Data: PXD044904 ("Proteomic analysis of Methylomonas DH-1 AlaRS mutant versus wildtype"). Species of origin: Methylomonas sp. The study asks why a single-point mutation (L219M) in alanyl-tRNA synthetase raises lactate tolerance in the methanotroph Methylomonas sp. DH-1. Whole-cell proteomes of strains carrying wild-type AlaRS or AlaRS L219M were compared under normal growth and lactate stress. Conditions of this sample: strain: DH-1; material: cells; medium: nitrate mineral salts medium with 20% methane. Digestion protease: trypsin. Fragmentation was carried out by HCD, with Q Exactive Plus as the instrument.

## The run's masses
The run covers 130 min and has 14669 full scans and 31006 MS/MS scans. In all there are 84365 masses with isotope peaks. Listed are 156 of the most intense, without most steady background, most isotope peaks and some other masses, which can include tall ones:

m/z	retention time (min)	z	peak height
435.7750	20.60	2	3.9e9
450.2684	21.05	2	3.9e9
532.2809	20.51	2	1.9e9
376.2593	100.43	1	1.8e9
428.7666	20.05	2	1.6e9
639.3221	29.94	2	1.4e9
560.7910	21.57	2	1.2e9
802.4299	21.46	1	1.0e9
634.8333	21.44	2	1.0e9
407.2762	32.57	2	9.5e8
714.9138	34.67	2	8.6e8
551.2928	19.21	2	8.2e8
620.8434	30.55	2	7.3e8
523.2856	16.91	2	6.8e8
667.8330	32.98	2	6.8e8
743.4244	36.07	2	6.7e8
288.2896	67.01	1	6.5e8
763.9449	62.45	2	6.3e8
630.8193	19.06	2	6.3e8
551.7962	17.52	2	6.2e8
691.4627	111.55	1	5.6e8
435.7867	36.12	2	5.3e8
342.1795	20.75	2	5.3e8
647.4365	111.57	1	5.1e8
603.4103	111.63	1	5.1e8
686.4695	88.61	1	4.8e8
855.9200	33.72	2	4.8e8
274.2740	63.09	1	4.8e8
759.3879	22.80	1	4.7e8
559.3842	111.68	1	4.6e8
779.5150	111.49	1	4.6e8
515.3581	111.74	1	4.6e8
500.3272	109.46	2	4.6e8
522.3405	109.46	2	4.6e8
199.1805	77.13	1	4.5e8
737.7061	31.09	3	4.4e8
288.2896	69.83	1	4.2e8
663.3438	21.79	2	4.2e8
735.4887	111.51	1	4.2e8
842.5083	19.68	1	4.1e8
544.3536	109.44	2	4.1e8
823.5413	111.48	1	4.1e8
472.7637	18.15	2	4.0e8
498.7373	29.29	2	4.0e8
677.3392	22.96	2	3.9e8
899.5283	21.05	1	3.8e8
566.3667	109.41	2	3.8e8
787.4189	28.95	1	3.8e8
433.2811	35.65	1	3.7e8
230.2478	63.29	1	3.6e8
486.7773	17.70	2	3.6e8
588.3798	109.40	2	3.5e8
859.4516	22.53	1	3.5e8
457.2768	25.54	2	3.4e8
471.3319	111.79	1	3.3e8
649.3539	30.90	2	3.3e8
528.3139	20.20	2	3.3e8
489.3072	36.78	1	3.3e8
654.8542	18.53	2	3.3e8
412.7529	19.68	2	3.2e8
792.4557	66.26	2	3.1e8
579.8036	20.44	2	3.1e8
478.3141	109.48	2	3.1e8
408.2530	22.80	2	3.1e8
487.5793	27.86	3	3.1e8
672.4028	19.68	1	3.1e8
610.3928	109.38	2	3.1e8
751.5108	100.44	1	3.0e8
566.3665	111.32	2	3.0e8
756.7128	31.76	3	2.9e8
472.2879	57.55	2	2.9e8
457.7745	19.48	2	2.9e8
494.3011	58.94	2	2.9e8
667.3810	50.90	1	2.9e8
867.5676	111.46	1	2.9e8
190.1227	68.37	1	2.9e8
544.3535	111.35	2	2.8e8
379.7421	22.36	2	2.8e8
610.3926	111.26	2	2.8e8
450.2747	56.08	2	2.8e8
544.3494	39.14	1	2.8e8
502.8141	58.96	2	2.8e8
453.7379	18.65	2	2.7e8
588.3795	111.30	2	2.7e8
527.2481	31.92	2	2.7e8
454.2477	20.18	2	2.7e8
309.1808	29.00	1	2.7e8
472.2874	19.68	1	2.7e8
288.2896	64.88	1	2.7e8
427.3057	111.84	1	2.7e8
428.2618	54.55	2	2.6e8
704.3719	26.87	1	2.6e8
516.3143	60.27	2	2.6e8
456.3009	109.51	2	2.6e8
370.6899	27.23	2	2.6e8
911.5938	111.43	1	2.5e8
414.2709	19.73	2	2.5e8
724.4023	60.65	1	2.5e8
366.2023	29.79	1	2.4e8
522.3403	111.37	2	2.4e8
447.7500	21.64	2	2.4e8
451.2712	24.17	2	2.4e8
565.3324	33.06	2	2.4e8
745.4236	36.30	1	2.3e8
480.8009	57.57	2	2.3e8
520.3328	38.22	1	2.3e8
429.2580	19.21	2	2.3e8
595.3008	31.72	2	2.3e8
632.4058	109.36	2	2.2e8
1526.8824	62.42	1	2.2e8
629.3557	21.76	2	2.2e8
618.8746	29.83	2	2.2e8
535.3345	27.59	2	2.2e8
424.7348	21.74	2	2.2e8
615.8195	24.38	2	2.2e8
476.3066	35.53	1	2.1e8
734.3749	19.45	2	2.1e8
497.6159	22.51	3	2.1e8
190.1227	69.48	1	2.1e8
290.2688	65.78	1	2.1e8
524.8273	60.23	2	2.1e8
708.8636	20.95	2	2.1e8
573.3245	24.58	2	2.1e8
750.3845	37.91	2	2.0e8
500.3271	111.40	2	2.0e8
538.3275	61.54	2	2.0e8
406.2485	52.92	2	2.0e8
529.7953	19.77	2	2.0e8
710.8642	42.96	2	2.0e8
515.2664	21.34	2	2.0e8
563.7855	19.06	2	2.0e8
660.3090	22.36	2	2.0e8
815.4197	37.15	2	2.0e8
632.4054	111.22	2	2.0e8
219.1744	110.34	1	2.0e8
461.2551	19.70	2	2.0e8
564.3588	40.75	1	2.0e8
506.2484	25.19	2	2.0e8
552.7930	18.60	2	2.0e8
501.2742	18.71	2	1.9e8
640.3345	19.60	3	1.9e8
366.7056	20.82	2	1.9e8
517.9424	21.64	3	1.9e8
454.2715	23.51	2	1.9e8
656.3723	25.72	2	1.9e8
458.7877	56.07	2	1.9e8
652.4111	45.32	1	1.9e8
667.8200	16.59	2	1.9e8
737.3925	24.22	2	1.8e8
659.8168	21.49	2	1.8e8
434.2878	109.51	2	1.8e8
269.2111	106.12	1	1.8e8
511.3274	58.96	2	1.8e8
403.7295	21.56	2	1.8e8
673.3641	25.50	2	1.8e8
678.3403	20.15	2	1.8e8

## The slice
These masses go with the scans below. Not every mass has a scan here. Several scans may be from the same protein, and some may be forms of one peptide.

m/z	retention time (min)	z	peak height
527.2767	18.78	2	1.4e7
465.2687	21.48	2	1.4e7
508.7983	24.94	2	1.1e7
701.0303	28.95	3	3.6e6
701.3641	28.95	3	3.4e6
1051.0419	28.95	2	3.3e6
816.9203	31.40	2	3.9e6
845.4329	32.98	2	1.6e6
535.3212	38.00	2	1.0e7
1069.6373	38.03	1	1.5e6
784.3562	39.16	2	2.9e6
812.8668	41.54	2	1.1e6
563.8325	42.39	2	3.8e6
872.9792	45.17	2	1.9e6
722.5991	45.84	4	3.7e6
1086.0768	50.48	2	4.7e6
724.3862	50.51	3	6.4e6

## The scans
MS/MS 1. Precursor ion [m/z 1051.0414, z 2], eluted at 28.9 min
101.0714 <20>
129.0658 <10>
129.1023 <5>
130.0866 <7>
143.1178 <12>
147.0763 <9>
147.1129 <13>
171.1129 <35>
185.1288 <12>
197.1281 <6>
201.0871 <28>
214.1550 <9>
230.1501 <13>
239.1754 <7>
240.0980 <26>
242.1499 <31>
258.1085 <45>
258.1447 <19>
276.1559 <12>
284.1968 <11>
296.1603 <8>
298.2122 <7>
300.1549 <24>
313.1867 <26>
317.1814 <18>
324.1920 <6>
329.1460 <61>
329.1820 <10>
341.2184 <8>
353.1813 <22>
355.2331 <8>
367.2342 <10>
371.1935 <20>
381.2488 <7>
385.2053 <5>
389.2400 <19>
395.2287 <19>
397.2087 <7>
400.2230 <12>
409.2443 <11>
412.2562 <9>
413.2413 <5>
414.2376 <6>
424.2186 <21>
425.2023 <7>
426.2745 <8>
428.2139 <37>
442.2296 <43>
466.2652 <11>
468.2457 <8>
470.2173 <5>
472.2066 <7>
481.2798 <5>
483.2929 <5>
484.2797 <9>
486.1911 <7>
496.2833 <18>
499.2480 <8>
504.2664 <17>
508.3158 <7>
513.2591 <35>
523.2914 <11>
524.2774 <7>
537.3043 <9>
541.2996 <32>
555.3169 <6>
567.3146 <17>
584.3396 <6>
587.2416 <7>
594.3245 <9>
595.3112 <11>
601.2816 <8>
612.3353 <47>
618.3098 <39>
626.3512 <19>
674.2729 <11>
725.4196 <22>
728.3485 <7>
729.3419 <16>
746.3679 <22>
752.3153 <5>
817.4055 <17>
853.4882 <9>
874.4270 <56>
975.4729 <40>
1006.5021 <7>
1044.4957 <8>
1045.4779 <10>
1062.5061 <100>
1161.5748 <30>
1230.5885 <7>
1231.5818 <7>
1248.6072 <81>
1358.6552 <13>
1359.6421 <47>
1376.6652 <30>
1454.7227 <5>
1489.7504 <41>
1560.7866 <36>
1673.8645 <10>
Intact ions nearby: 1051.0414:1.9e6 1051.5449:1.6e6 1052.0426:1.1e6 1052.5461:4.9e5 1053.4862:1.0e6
First choice: VAEQLALQSVSTGAQNDLEK
Confidence: 99%
Source protein: ATP-dependent zinc metalloprotease FtsH (ftsH, A0A177N3Q3, Methylomonas koyamae)
Interpreted peaks: Imm-Q 101.0714 | int GA 129.0658 | y1-18 129.1023 | y1-17 130.0866 | a2 143.1178 | y1 147.1129 | b2 171.1129 | int LA 185.1288 | int AE 201.0871 | int QL-28 214.1550 | int EQ-18 240.0980 | int QL 242.1499 | int EQ 258.1085 | y2-18 258.1447 | y2 276.1559 | int LAL 298.2122 | b3 300.1549 | int QLA 313.1867 | int AEQ 329.1460 | int LQS 329.1820 | int EQL-18 353.1813 | int EQL 371.1935 | y3 389.2400 | int QLAL 426.2745 | b4 428.2139 | int AEQL 442.2296 | int NDLE 472.2066 | y4 504.2664 | b5-18 523.2914 | b5 541.2996 | a6 584.3396 | b6-18 594.3245 | b6-17 595.3112 | y5-17 601.2816 | b6 612.3353 | y5 618.3098 | b7 725.4196 | y6-17 729.3419 | y6 746.3679 | y7 817.4055 | y8 874.4270 | y9 975.4729 | y10-18 1044.4957 | y10-17 1045.4779 | y10 1062.5061 | y11 1161.5748 | y12-18 1230.5885 | y12-17 1231.5818 | y12 1248.6072 | y13-18 1358.6552 | y13-17 1359.6421 | y13 1376.6652 | y14 1489.7504 | y15 1560.7866 | y16 1673.8645

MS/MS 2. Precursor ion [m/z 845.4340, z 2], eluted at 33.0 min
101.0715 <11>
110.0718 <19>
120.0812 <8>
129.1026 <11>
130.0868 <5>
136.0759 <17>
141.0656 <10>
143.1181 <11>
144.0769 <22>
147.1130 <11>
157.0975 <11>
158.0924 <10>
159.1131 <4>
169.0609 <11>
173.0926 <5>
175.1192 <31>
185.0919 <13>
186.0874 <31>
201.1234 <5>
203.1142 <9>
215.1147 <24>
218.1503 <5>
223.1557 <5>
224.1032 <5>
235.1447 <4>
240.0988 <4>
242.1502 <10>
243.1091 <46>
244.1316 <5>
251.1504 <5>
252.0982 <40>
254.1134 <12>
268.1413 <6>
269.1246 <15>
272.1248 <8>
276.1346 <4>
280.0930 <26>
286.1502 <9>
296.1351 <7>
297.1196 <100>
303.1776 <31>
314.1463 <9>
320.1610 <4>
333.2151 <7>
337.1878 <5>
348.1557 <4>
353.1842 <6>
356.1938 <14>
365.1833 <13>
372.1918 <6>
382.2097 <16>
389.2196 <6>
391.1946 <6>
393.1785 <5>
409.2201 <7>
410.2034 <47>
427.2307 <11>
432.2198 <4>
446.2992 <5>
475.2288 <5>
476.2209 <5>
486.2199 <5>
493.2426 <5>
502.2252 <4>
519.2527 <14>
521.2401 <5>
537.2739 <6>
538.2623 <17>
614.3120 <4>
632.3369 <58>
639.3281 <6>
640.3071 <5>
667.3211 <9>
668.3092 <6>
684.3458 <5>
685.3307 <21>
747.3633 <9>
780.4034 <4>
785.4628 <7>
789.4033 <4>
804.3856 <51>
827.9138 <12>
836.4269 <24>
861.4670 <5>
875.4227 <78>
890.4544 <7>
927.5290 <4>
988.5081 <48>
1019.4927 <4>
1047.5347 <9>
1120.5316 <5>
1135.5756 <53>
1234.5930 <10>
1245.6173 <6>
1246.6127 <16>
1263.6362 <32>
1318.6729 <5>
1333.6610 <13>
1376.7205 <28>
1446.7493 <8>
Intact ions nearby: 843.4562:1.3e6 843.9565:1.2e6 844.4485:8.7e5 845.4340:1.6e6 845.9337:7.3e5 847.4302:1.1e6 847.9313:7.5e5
First choice: unknown

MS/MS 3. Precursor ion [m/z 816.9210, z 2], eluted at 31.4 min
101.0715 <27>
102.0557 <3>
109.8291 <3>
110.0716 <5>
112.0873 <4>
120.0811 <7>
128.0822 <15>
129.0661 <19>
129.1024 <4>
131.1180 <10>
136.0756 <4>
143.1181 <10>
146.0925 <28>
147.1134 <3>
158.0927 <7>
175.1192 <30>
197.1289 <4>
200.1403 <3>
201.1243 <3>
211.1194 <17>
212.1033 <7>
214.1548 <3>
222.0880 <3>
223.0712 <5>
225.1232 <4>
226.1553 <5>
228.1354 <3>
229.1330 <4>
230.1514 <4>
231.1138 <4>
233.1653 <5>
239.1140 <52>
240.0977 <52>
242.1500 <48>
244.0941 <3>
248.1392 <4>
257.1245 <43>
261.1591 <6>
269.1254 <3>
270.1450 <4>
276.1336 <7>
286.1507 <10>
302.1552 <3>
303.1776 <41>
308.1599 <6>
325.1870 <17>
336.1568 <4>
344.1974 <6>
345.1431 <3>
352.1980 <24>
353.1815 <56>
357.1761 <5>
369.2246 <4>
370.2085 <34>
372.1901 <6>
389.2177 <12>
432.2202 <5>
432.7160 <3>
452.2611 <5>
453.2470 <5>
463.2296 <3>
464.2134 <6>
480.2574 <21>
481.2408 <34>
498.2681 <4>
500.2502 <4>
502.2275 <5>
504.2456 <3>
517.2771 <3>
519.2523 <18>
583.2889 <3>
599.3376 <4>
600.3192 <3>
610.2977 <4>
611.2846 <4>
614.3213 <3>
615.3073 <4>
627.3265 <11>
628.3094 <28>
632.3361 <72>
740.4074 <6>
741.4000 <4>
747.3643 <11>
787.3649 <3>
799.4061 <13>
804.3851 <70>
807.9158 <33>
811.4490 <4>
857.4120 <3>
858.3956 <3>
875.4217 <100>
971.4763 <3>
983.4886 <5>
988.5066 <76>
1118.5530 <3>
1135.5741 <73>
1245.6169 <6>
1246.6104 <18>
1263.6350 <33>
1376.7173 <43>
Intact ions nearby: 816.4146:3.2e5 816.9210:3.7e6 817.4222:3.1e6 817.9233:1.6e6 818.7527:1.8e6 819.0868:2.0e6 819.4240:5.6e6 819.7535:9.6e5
First choice: QQLQFLAGDISEQR
Confidence: 99%
Source protein: ATP-dependent zinc metalloprotease FtsH (ftsH, A0A177N3Q3, Methylomonas koyamae)
Interpreted peaks: a1 101.0715 | Imm-E 102.0557 | Imm-R-17 112.0873 | Imm-F 120.0811 | int AG 129.0661 | y1-17 158.0927 | y1 175.1192 | int IS 201.1243 | int QL-28 214.1548 | int FL-28 233.1653 | b2-18 239.1140 | b2-17 240.0977 | int QL 242.1500 | int AGD 244.0941 | int QF-28 248.1392 | b2 257.1245 | int FL 261.1591 | int QF 276.1336 | y2-17 286.1507 | y2 303.1776 | int SEQ 345.1431 | b3-18 352.1980 | b3-17 353.1815 | int LAGD 357.1761 | b3 370.2085 | int LQF 389.2177 | y3 432.2202 | b4-18 480.2574 | b4-17 481.2408 | b4 498.2681 | y4-17 502.2275 | int QLQF 517.2771 | y4 519.2523 | y5-18 614.3213 | y5-17 615.3073 | b5-18 627.3265 | b5-17 628.3094 | y5 632.3361 | b6-18 740.4074 | b6-17 741.4000 | y6 747.3643 | y7-17 787.3649 | y7 804.3851 | precursor-18^2+ 807.9158 | b7-18 811.4490 | y8-18 857.4120 | y8-17 858.3956 | y8 875.4217 | y9-17 971.4763 | b9-18 983.4886 | y9 988.5066 | y10-17 1118.5530 | y10 1135.5741 | y11-18 1245.6169 | y11-17 1246.6104 | y11 1263.6350 | y12 1376.7173

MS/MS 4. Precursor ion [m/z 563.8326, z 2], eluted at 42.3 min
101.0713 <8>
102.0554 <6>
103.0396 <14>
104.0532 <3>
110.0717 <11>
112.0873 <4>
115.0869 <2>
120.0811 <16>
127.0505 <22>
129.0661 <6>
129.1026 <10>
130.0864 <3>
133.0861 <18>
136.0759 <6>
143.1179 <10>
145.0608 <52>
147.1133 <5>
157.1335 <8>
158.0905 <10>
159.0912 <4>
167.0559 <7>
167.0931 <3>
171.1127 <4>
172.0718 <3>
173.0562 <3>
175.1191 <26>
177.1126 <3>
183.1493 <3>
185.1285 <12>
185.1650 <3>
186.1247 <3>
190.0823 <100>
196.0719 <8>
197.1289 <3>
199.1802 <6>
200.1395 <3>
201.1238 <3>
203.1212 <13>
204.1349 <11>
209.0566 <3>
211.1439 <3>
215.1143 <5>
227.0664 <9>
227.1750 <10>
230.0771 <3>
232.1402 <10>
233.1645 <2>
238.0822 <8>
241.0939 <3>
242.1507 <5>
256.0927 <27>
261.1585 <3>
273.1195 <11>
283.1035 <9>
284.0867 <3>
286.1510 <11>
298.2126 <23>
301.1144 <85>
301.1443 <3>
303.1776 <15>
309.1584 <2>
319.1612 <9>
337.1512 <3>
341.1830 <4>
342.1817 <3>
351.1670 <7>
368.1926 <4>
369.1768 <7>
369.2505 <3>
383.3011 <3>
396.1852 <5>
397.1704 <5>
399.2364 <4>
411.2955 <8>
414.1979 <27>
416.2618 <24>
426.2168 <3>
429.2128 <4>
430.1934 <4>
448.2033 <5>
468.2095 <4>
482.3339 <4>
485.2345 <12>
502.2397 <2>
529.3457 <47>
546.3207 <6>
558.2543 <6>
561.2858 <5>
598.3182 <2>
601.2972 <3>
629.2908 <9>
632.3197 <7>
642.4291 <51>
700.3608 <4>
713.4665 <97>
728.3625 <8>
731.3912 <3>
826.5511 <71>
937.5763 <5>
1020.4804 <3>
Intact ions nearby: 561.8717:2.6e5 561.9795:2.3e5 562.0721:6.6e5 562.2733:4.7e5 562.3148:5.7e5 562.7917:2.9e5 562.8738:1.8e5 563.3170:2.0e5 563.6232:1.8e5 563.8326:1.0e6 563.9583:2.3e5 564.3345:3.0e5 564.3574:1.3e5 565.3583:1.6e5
First choice: (cam)-DQLAILLAGR
Confidence: 60%
Other possibilities: D(cam)QLAILLAGR (prob. 25%)
The site of the modification is ambiguous.
Source protein: ATP-dependent zinc metalloprotease FtsH (ftsH, A0A177N3Q3, Methylomonas koyamae)
Interpreted peaks for the leading candidate: Imm-Q 101.0713 | Imm-R-17 112.0873 | int AG 129.0661 | a1 145.0608 | int LA-28 157.1335 | y1-17 158.0905 | b1 173.0562 | y1 175.1191 | int LA 185.1285 | int IL-28 199.1802 | y2-17 215.1143 | int IL 227.1750 | y2 232.1402 | int QL 242.1507 | a2 273.1195 | b2-18 283.1035 | b2-17 284.0867 | y3-17 286.1510 | int LAI 298.2126 | b2 301.1144 | y3 303.1776 | b3-18 396.1852 | b3-17 397.1704 | y4-17 399.2364 | int LAIL 411.2955 | b3 414.1979 | y4 416.2618 | b4-17 468.2095 | b4 485.2345 | y5 529.3457 | b5 598.3182 | y6 642.4291 | y7 713.4665 | y8 826.5511 | y9-17 937.5763

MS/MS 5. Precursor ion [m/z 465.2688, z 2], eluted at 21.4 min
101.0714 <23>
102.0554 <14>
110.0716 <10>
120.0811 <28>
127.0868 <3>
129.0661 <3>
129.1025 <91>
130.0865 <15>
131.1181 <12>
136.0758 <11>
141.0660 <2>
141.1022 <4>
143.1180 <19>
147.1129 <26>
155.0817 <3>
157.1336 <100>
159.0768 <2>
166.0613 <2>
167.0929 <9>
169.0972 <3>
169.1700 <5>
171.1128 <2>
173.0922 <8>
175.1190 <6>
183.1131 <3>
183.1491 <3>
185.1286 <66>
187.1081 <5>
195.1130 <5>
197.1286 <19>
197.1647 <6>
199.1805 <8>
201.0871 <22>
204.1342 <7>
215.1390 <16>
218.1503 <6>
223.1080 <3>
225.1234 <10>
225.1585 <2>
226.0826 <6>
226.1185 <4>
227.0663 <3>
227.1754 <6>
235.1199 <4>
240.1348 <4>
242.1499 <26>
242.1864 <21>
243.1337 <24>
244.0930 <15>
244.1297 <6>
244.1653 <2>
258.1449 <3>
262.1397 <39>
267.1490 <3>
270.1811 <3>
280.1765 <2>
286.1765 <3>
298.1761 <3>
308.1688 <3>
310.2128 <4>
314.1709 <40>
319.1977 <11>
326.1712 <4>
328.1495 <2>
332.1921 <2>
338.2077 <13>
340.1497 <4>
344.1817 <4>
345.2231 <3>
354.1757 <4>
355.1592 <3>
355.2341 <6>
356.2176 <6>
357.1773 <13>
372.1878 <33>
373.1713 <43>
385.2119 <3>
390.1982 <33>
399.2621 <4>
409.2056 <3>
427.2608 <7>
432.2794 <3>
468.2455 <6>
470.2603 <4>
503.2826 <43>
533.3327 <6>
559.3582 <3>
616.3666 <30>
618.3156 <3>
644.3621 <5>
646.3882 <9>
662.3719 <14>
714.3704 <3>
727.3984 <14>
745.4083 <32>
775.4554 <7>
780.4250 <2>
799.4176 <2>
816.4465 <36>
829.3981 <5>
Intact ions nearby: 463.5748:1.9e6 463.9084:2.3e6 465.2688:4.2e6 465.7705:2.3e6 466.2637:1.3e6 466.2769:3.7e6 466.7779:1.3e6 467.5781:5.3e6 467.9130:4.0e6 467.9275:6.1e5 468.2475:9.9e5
First choice: LAELLQDK
Confidence: 99%
Source protein: ATP-dependent zinc metalloprotease FtsH (ftsH, A0A177N3Q3, Methylomonas koyamae)
Interpreted peaks: Imm-Q 101.0714 | Imm-E 102.0554 | y1-18 129.1025 | y1-17 130.0865 | y1 147.1129 | a2 157.1336 | int AE-28 173.0922 | b2 185.1286 | int LL-28 199.1805 | int AE 201.0871 | int EL-28 215.1390 | int EL-18 225.1234 | int LL 227.1754 | int LQ 242.1499 | int EL 243.1337 | int QD 244.0930 | y2-18 244.1297 | y2 262.1397 | a3 286.1765 | b3 314.1709 | int ELL-18 338.2077 | int LLQ 355.2341 | int ELL 356.2176 | int LQD 357.1773 | y3-18 372.1878 | y3-17 373.1713 | y3 390.1982 | int LLQD 470.2603 | y4 503.2826 | y5 616.3666 | y6-18 727.3984 | y6 745.4083 | y7-17 799.4176 | y7 816.4465

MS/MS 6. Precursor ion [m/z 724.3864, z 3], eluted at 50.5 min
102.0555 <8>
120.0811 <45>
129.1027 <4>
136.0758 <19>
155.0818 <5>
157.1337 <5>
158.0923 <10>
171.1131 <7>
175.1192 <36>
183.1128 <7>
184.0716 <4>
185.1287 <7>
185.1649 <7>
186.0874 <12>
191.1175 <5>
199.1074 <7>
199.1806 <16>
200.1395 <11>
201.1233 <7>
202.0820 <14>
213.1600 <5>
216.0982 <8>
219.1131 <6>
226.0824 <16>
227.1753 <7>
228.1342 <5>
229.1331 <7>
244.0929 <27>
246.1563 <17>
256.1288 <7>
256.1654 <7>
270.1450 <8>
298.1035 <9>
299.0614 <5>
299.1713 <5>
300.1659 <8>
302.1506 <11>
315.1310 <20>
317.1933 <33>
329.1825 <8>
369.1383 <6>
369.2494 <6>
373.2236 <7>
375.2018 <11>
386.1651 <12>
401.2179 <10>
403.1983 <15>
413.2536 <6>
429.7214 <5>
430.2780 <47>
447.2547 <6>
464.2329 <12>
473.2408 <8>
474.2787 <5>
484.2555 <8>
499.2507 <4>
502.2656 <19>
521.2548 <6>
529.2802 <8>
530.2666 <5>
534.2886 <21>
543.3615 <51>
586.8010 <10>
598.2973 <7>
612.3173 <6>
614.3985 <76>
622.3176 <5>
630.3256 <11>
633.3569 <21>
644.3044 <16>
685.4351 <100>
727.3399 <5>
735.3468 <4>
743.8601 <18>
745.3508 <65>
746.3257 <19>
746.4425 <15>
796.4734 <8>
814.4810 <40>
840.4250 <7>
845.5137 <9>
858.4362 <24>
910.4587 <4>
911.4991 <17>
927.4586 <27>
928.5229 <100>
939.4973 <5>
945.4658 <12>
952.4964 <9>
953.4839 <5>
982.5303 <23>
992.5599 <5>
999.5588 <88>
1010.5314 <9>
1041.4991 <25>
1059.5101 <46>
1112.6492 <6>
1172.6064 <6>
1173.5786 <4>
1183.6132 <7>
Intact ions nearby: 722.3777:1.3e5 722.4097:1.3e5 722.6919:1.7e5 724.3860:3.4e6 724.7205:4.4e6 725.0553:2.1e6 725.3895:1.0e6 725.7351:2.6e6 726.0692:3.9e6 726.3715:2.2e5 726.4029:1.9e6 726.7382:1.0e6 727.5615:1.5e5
First choice: TPGFVGADLSNIANEAAILAAR
Confidence: 98%
Source protein: ATP-dependent zinc metalloprotease FtsH (ftsH, A0A177N3Q3, Methylomonas koyamae)
Interpreted peaks: Imm-E 102.0555 | Imm-F 120.0811 | int PG 155.0818 | int IA-28 157.1337 | y1-17 158.0923 | a2 171.1131 | y1 175.1192 | int LS-18 183.1128 | int SN-18 184.0716 | int IA 185.1287 | int AN 186.0874 | b2 199.1074 | int IL-28 199.1806 | int LS 201.1233 | int SN 202.0820 | int NE-28 216.0982 | int NE-18 226.0824 | int IL 227.1753 | a3 228.1342 | int NE 244.0929 | y2 246.1563 | b3 256.1288 | int AAI 256.1654 | int NIA 299.1713 | y3-17 300.1659 | int PGF 302.1506 | int ANE 315.1310 | y3 317.1933 | int AAIL 369.2494 | a4 375.2018 | int ANEA 386.1651 | int PGFV 401.2179 | b4 403.1983 | y4-17 413.2536 | y4 430.2780 | b5-18 484.2555 | b5 502.2656 | int PGFVGA 529.2802 | y5 543.3615 | b7-18 612.3173 | y6 614.3985 | b7 630.3256 | y7 685.4351 | b8-18 727.3399 | b8 745.3508 | y8-18 796.4734 | y8 814.4810 | b9-18 840.4250 | b9 858.4362 | y9-17 911.4991 | b10-18 927.4586 | y9 928.5229 | b10 945.4658 | y10-17 982.5303 | y10 999.5588 | b11-18 1041.4991 | b11 1059.5101 | y11 1112.6492

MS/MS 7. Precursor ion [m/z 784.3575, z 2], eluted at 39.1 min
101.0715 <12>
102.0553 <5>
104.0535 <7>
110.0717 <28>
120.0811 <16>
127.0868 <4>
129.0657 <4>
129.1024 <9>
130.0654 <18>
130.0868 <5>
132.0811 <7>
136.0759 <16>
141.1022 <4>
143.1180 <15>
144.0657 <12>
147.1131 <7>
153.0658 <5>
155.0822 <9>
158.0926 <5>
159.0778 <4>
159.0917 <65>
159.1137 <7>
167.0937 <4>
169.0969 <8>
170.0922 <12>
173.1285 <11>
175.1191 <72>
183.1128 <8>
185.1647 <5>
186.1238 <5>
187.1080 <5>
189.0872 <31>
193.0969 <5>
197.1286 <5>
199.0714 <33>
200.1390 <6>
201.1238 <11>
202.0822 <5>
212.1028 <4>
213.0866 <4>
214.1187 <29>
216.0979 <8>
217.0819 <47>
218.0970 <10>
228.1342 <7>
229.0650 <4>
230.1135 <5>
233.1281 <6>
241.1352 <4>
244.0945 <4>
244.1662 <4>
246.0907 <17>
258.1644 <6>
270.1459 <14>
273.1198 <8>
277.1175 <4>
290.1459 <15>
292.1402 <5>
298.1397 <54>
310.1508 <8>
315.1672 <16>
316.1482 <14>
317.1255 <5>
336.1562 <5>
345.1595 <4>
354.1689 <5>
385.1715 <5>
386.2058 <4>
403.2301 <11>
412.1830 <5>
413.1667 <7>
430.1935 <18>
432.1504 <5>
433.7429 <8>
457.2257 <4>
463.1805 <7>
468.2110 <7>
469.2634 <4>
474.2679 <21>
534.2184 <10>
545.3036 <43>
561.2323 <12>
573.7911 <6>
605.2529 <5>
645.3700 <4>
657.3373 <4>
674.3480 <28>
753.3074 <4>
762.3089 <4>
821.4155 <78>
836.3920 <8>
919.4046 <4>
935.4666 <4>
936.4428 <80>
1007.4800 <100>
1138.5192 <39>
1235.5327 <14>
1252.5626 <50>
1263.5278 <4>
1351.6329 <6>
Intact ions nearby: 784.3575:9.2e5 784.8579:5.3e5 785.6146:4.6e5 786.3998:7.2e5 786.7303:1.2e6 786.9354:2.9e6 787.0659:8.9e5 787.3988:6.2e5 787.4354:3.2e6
First choice: DTVNMADFEAAIDR
Confidence: 99%
Source protein: ATP-dependent zinc metalloprotease FtsH (ftsH, A0A177N3Q3, Methylomonas koyamae)
Interpreted peaks: Imm-E 102.0553 | Imm-M 104.0535 | Imm-F 120.0811 | y1-17 158.0926 | int TV-28 173.1285 | y1 175.1191 | int TV-18 183.1128 | int VN-28 186.1238 | a2 189.0872 | b2-18 199.0714 | int TV 201.1238 | int VN 214.1187 | b2 217.0819 | int NM-28 218.0970 | int NM 246.0907 | y2-17 273.1198 | int FE 277.1175 | y2 290.1459 | b3-18 298.1397 | int TVN 315.1672 | b3 316.1482 | int NMA 317.1255 | int VNM 345.1595 | y3-17 386.2058 | y3 403.2301 | b4-18 412.1830 | b4-17 413.1667 | b4 430.1935 | int ADFE 463.1805 | y4 474.2679 | y5 545.3036 | b5 561.2323 | y6 674.3480 | y7 821.4155 | y8 936.4428 | y9 1007.4800 | y10 1138.5192 | y11-17 1235.5327 | y11 1252.5626 | y12 1351.6329

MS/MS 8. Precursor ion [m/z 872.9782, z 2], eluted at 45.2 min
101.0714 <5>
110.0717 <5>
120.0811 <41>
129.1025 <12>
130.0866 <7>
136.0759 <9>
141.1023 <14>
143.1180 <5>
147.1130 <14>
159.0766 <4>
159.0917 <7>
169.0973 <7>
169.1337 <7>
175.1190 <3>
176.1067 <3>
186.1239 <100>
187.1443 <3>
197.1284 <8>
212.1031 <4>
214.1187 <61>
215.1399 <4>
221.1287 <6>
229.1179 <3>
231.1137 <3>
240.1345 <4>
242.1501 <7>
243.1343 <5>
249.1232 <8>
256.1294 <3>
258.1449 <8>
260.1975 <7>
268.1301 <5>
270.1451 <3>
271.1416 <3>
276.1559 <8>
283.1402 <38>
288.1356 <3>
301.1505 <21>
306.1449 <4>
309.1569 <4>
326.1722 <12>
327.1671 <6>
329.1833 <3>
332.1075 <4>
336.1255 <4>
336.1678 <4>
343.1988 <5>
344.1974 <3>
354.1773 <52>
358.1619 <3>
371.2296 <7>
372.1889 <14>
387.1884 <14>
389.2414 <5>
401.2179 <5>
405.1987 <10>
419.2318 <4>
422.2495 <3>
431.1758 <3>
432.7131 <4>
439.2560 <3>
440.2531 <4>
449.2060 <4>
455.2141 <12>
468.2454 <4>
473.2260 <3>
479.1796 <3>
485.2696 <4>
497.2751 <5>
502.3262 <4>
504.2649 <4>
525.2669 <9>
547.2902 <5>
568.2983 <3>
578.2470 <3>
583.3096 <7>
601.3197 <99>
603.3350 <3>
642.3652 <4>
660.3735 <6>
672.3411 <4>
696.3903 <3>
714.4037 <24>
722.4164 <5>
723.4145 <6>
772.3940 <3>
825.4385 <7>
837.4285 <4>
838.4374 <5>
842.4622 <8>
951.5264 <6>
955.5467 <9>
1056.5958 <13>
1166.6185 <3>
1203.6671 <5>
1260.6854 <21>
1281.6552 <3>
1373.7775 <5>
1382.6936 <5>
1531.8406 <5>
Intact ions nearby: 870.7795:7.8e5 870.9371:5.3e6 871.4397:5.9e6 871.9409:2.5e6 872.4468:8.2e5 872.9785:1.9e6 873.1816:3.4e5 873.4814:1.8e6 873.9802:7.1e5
First choice: (cam)-GVSALGFTLQLPVEEK
Confidence: 65%
Other possibilities: other (prob. 35%)
Source protein: ATP-dependent zinc metalloprotease FtsH (ftsH, A0A177N3Q3, Methylomonas koyamae), if the peptide is right
Interpreted peaks: Imm-Q 101.0714 | Imm-F 120.0811 | y1-18 129.1025 | y1-17 130.0866 | y1 147.1130 | int SA 159.0766 | int PV-28 169.1337 | a2 186.1239 | int TL-28 187.1443 | int PV 197.1284 | b2 214.1187 | int TL 215.1399 | int FT-28 221.1287 | int VE 229.1179 | int FT-18 231.1137 | int LQ 242.1501 | int FT 249.1232 | y2-18 258.1449 | y2 276.1559 | b3-18 283.1402 | int GFT-18 288.1356 | b3 301.1505 | int GFT 306.1449 | int PVE 326.1722 | int SALG 329.1833 | int TLQ 343.1988 | b4-18 354.1773 | int VEE 358.1619 | int VSAL 371.2296 | b4 372.1889 | y3-18 387.1884 | y3 405.1987 | int LGFT 419.2318 | int LPVE 439.2560 | int PVEE 455.2141 | b5 485.2696 | y4 504.2649 | y5-18 583.3096 | y5 601.3197 | y6-18 696.3903 | y6 714.4037 | b8-18 772.3940 | y7-17 825.4385 | y7 842.4622 | y8 955.5467 | y9 1056.5958 | y10 1203.6671 | y11 1260.6854 | y12 1373.7775 | y14 1531.8406

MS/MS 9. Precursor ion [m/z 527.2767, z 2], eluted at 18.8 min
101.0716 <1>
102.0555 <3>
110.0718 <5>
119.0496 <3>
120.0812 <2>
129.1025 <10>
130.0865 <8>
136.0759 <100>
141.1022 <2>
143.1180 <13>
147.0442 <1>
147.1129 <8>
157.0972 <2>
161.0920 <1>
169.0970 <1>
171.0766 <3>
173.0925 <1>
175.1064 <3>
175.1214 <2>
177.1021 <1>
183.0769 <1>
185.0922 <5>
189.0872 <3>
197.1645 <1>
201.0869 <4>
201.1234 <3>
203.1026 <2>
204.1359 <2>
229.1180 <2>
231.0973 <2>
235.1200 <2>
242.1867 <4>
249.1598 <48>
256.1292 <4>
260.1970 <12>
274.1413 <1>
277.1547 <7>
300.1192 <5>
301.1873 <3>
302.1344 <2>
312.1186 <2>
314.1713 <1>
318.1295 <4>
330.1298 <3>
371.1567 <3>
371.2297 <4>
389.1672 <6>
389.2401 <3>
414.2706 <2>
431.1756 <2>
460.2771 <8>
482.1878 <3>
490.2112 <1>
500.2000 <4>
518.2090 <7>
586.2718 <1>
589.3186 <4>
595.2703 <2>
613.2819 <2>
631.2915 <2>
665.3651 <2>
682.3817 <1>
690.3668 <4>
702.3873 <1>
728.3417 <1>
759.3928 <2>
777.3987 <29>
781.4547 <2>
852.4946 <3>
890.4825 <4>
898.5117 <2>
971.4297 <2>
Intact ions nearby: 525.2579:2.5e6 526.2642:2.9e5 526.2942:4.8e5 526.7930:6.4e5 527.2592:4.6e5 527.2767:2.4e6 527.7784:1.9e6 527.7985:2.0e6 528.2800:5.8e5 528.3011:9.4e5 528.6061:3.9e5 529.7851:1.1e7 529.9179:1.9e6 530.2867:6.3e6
First choice: YLSTEAELK
Confidence: 99%
Source protein: ATP-dependent zinc metalloprotease FtsH (ftsH, A0A177N3Q3, Methylomonas koyamae)
Interpreted peaks: Imm-E 102.0555 | y1-18 129.1025 | y1-17 130.0865 | Imm-Y 136.0759 | y1 147.1129 | int ST-28 161.0920 | int ST-18 171.0766 | int EA-28 173.0925 | int EA-18 183.0769 | int ST 189.0872 | int EA 201.0869 | int LS 201.1234 | int TE-28 203.1026 | int TE 231.0973 | y2-18 242.1867 | a2 249.1598 | y2 260.1970 | b2 277.1547 | int STE-18 300.1192 | int TEA 302.1344 | int EAE-18 312.1186 | int AEL 314.1713 | int STE 318.1295 | int EAE 330.1298 | y3-18 371.2297 | int STEA 389.1672 | y3 389.2401 | int TEAE 431.1756 | y4 460.2771 | y5 589.3186 | y6 690.3668 | y7-18 759.3928 | y7 777.3987 | y8 890.4825

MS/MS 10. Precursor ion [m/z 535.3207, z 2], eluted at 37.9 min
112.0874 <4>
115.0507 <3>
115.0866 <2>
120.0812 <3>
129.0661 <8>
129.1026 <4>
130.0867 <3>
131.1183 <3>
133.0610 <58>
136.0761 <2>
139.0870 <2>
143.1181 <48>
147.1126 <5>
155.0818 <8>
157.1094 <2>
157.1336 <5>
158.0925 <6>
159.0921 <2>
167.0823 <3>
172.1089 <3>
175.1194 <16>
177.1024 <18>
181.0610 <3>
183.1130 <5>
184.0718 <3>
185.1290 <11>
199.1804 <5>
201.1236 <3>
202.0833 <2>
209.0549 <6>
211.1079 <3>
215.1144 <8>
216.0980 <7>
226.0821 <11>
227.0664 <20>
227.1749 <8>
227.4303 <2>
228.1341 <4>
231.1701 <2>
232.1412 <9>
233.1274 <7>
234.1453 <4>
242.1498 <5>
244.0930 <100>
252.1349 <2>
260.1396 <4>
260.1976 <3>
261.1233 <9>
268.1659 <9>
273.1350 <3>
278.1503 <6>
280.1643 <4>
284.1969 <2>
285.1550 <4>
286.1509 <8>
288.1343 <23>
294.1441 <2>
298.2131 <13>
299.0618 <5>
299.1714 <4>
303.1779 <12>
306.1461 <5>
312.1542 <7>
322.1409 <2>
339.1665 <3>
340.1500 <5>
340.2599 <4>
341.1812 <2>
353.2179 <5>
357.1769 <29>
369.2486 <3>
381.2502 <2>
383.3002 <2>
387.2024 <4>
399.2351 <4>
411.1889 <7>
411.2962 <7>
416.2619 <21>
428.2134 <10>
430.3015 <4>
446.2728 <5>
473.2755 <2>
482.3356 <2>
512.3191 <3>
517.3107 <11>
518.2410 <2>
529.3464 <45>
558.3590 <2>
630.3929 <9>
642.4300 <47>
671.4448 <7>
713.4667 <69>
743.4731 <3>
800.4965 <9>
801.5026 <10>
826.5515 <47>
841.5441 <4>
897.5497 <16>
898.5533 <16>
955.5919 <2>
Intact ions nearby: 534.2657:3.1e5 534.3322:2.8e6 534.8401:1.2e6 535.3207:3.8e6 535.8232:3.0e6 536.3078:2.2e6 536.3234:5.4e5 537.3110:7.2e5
First choice: DQLAILLAGR
Confidence: 99%
Source protein: ATP-dependent zinc metalloprotease FtsH (ftsH, A0A177N3Q3, Methylomonas koyamae)
Interpreted peaks: Imm-R-17 112.0874 | int AG 129.0661 | y1-18 157.1094 | int LA-28 157.1336 | y1-17 158.0925 | y1 175.1194 | int LA 185.1290 | int IL-28 199.1804 | y2-17 215.1144 | a2 216.0980 | b2-18 226.0821 | b2-17 227.0664 | int IL 227.1749 | y2 232.1412 | int QL 242.1498 | b2 244.0930 | y3-17 286.1509 | int LAI 298.2131 | y3 303.1779 | b3-18 339.1665 | b3-17 340.1500 | int ILL 340.2599 | b3 357.1769 | y4-17 399.2351 | b4-17 411.1889 | int LAIL 411.2962 | y4 416.2619 | b4 428.2134 | y5-17 512.3191 | y5 529.3464 | y6 642.4300 | y7 713.4667 | y8 826.5515
Apparently also in the isolation window: LNGLLQGLLK, charge 2, m/z 534.84; its peaks: y1 147.1126 | b2 228.1341 | y2 260.1976 | b3 285.1550 | y4 430.3015 | y5 558.3590 | y6 671.4448 | y9 955.5919

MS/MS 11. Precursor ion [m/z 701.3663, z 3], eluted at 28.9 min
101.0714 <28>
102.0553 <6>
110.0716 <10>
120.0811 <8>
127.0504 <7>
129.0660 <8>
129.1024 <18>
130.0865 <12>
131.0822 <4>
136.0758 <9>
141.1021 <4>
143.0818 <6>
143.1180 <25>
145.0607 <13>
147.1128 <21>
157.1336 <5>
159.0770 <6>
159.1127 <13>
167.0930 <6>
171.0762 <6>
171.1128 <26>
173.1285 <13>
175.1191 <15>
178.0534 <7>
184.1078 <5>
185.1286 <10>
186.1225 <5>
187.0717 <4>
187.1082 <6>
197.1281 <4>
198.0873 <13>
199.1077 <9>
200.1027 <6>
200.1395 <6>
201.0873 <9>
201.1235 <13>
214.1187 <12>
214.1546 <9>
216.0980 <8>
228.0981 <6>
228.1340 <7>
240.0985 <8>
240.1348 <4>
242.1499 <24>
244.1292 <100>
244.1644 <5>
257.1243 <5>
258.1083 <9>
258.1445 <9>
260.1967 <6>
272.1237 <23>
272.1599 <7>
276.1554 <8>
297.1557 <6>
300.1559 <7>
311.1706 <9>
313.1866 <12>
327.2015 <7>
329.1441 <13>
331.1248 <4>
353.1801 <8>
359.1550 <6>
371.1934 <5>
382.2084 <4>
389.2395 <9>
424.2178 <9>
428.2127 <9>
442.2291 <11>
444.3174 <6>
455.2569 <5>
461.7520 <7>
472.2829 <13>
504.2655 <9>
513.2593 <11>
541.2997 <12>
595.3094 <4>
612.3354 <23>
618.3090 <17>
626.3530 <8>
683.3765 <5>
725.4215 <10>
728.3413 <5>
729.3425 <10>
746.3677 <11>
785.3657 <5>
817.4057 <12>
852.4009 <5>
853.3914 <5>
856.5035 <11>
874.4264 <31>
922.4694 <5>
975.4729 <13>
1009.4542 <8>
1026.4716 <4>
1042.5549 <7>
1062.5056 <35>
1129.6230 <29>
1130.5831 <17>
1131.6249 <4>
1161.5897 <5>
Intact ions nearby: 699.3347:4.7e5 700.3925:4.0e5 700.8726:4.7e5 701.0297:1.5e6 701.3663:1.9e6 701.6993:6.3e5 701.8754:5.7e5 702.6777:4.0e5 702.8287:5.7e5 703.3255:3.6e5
First choice: VAEQLALQSVSTGAQNDLEK selected as M+1
Confidence: 99%
Source protein: ATP-dependent zinc metalloprotease FtsH (ftsH, A0A177N3Q3, Methylomonas koyamae)
Interpreted peaks: Imm-Q 101.0714 | Imm-E 102.0553 | y1-18 129.1024 | y1-17 130.0865 | a2 143.1180 | y1 147.1128 | b2 171.1128 | int GAQ 257.1243 | y2-18 258.1445 | a3 272.1599 | y2 276.1554 | b3 300.1559 | int QLA 313.1866 | int AEQ 329.1441 | int EQL-18 353.1801 | int EQL 371.1934 | y3 389.2395 | b4 428.2127 | int AEQL 442.2291 | y4 504.2655 | b5 541.2997 | b6-17 595.3094 | b6 612.3354 | y5 618.3090 | b7 725.4215 | y6-17 729.3425 | y6 746.3677 | y7 817.4057 | y8 874.4264 | y9 975.4729 | y10 1062.5056

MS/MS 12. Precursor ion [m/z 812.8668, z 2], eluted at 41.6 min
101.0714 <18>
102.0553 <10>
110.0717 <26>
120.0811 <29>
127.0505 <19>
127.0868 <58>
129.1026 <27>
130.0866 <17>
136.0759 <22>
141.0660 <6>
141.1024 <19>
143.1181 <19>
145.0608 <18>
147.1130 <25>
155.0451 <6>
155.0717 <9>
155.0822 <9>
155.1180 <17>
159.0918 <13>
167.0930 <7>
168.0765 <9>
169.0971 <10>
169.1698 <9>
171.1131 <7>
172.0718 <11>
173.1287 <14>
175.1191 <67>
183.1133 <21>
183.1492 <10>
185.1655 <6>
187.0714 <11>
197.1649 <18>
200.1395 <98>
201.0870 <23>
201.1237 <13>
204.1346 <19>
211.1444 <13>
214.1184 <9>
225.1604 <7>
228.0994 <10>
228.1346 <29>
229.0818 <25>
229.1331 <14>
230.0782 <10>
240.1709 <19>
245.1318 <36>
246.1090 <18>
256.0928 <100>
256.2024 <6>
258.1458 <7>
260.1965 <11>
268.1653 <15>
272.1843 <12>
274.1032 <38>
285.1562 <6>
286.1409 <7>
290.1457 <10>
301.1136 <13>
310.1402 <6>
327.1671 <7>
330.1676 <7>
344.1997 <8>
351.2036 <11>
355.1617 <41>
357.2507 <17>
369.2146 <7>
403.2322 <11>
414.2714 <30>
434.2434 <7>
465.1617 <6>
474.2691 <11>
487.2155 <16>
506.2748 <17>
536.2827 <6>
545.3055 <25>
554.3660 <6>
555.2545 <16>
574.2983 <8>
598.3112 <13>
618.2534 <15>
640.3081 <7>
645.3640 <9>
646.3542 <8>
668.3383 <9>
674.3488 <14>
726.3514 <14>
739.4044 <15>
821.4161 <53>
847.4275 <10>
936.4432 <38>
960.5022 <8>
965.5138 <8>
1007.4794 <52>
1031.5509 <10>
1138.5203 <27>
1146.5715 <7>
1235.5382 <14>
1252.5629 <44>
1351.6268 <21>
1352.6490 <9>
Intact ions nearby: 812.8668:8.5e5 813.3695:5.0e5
Relative to scan 7, this peptide measures about 57.02 Da heavier. Recurring here: scan 7's y5, y6, y7, y8, y9, y10, y11 and y12. Moved by the same mass: that scan's b2 to 274.1032, b4 to 487.2155, b5 to 618.2534.
First choice: (cam)-DTVNMADFEAAIDR
Confidence: 70%
Other possibilities: other (prob. 30%)
Source protein: ATP-dependent zinc metalloprotease FtsH (ftsH, A0A177N3Q3, Methylomonas koyamae), if the peptide is right
Interpreted peaks: Imm-E 102.0553 | Imm-F 120.0811 | a1 145.0608 | y1 175.1191 | a2 246.1090 | b2-18 256.0928 | b2 274.1032 | y2 290.1457 | b3-18 355.1617 | y3 403.2322 | y4 474.2691 | b4 487.2155 | y5 545.3055 | b5 618.2534 | y6 674.3488 | y7 821.4161 | y8 936.4432 | y9 1007.4794 | y10 1138.5203 | y11-17 1235.5382 | y11 1252.5629 | y12 1351.6268

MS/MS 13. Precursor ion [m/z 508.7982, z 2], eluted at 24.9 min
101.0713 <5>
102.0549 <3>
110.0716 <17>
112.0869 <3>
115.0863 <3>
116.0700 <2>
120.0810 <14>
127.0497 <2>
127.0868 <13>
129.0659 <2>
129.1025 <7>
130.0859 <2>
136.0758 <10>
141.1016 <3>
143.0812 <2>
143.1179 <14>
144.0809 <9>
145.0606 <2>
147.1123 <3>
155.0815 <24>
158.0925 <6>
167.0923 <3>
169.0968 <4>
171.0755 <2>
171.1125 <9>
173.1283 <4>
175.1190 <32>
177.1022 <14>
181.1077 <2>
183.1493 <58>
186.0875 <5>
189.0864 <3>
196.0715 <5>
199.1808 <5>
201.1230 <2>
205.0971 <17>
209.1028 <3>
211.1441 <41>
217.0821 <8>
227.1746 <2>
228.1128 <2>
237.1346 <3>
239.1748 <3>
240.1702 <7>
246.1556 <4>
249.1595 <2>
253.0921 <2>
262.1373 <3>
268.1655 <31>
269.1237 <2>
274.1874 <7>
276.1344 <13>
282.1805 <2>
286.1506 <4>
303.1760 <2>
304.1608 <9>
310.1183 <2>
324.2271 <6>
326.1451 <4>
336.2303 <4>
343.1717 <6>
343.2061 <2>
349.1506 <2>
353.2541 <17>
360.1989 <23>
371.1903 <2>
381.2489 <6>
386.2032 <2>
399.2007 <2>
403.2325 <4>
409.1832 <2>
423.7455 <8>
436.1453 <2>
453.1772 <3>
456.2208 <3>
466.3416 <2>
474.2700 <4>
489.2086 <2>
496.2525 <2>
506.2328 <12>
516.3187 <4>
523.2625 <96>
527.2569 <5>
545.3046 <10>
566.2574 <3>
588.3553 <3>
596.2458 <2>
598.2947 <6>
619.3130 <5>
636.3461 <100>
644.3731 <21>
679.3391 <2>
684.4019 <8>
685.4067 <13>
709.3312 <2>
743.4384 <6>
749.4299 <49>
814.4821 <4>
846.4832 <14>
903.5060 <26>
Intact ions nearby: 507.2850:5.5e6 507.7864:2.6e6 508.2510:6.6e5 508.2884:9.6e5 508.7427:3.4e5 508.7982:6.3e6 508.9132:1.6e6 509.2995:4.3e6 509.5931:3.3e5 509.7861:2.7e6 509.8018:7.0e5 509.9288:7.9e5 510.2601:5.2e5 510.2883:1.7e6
First choice: LGPLIYGQR
Confidence: 99%
Source protein: ATP-dependent zinc metalloprotease FtsH (ftsH, A0A177N3Q3, Methylomonas koyamae)
Interpreted peaks: Imm-Q 101.0713 | Imm-R-17 112.0869 | int GP-28 127.0868 | Imm-Y 136.0758 | a2 143.1179 | int GP 155.0815 | y1-17 158.0925 | b2 171.1125 | y1 175.1190 | int PL-28 183.1493 | int GQ 186.0875 | int LI-28 199.1808 | int PL 211.1441 | int LI 227.1746 | a3 240.1702 | y4^2+ 262.1373 | b3 268.1655 | y2-17 286.1506 | y2 303.1760 | int PLI 324.2271 | y3-17 343.1717 | int YGQ 349.1506 | a4 353.2541 | y3 360.1989 | b4 381.2489 | y7^2+ 423.7455 | y4-17 506.2328 | y4 523.2625 | y5 636.3461 | y6 749.4299 | y7 846.4832 | y8 903.5060

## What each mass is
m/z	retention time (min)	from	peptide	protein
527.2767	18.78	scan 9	YLSTEAELK	ftsH
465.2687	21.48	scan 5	LAELLQDK	ftsH
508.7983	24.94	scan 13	LGPLIYGQR	ftsH
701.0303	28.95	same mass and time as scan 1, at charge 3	VAEQLALQSVSTGAQNDLEK	ftsH
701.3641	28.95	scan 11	VAEQLALQSVSTGAQNDLEK selected as M+1	ftsH
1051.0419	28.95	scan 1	VAEQLALQSVSTGAQNDLEK	ftsH
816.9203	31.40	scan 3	QQLQFLAGDISEQR	ftsH
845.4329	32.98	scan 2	unassigned	-
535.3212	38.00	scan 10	DQLAILLAGR	ftsH
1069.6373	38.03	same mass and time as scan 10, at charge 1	DQLAILLAGR	ftsH
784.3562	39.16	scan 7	DTVNMADFEAAIDR	ftsH
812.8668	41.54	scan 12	(cam)-DTVNMADFEAAIDR (uncertain)	ftsH, if the peptide is right
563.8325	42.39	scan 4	(cam)-DQLAILLAGR (site uncertain)	ftsH
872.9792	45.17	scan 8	(cam)-GVSALGFTLQLPVEEK (uncertain)	ftsH, if the peptide is right
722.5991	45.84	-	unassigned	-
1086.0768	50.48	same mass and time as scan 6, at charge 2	TPGFVGADLSNIANEAAILAAR	ftsH
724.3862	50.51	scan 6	TPGFVGADLSNIANEAAILAAR	ftsH

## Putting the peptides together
- Scans 1, 3, 4, 5, 6, 7, 9, 10, 11 and 13: 8 peptides of ATP-dependent zinc metalloprotease FtsH (ftsH, A0A177N3Q3, Methylomonas koyamae). These scans cover residues 377-398, 402-415, 480-518, 536-558 and 597-604 of its 619 residues. Scans 8 and 12 may belong here too.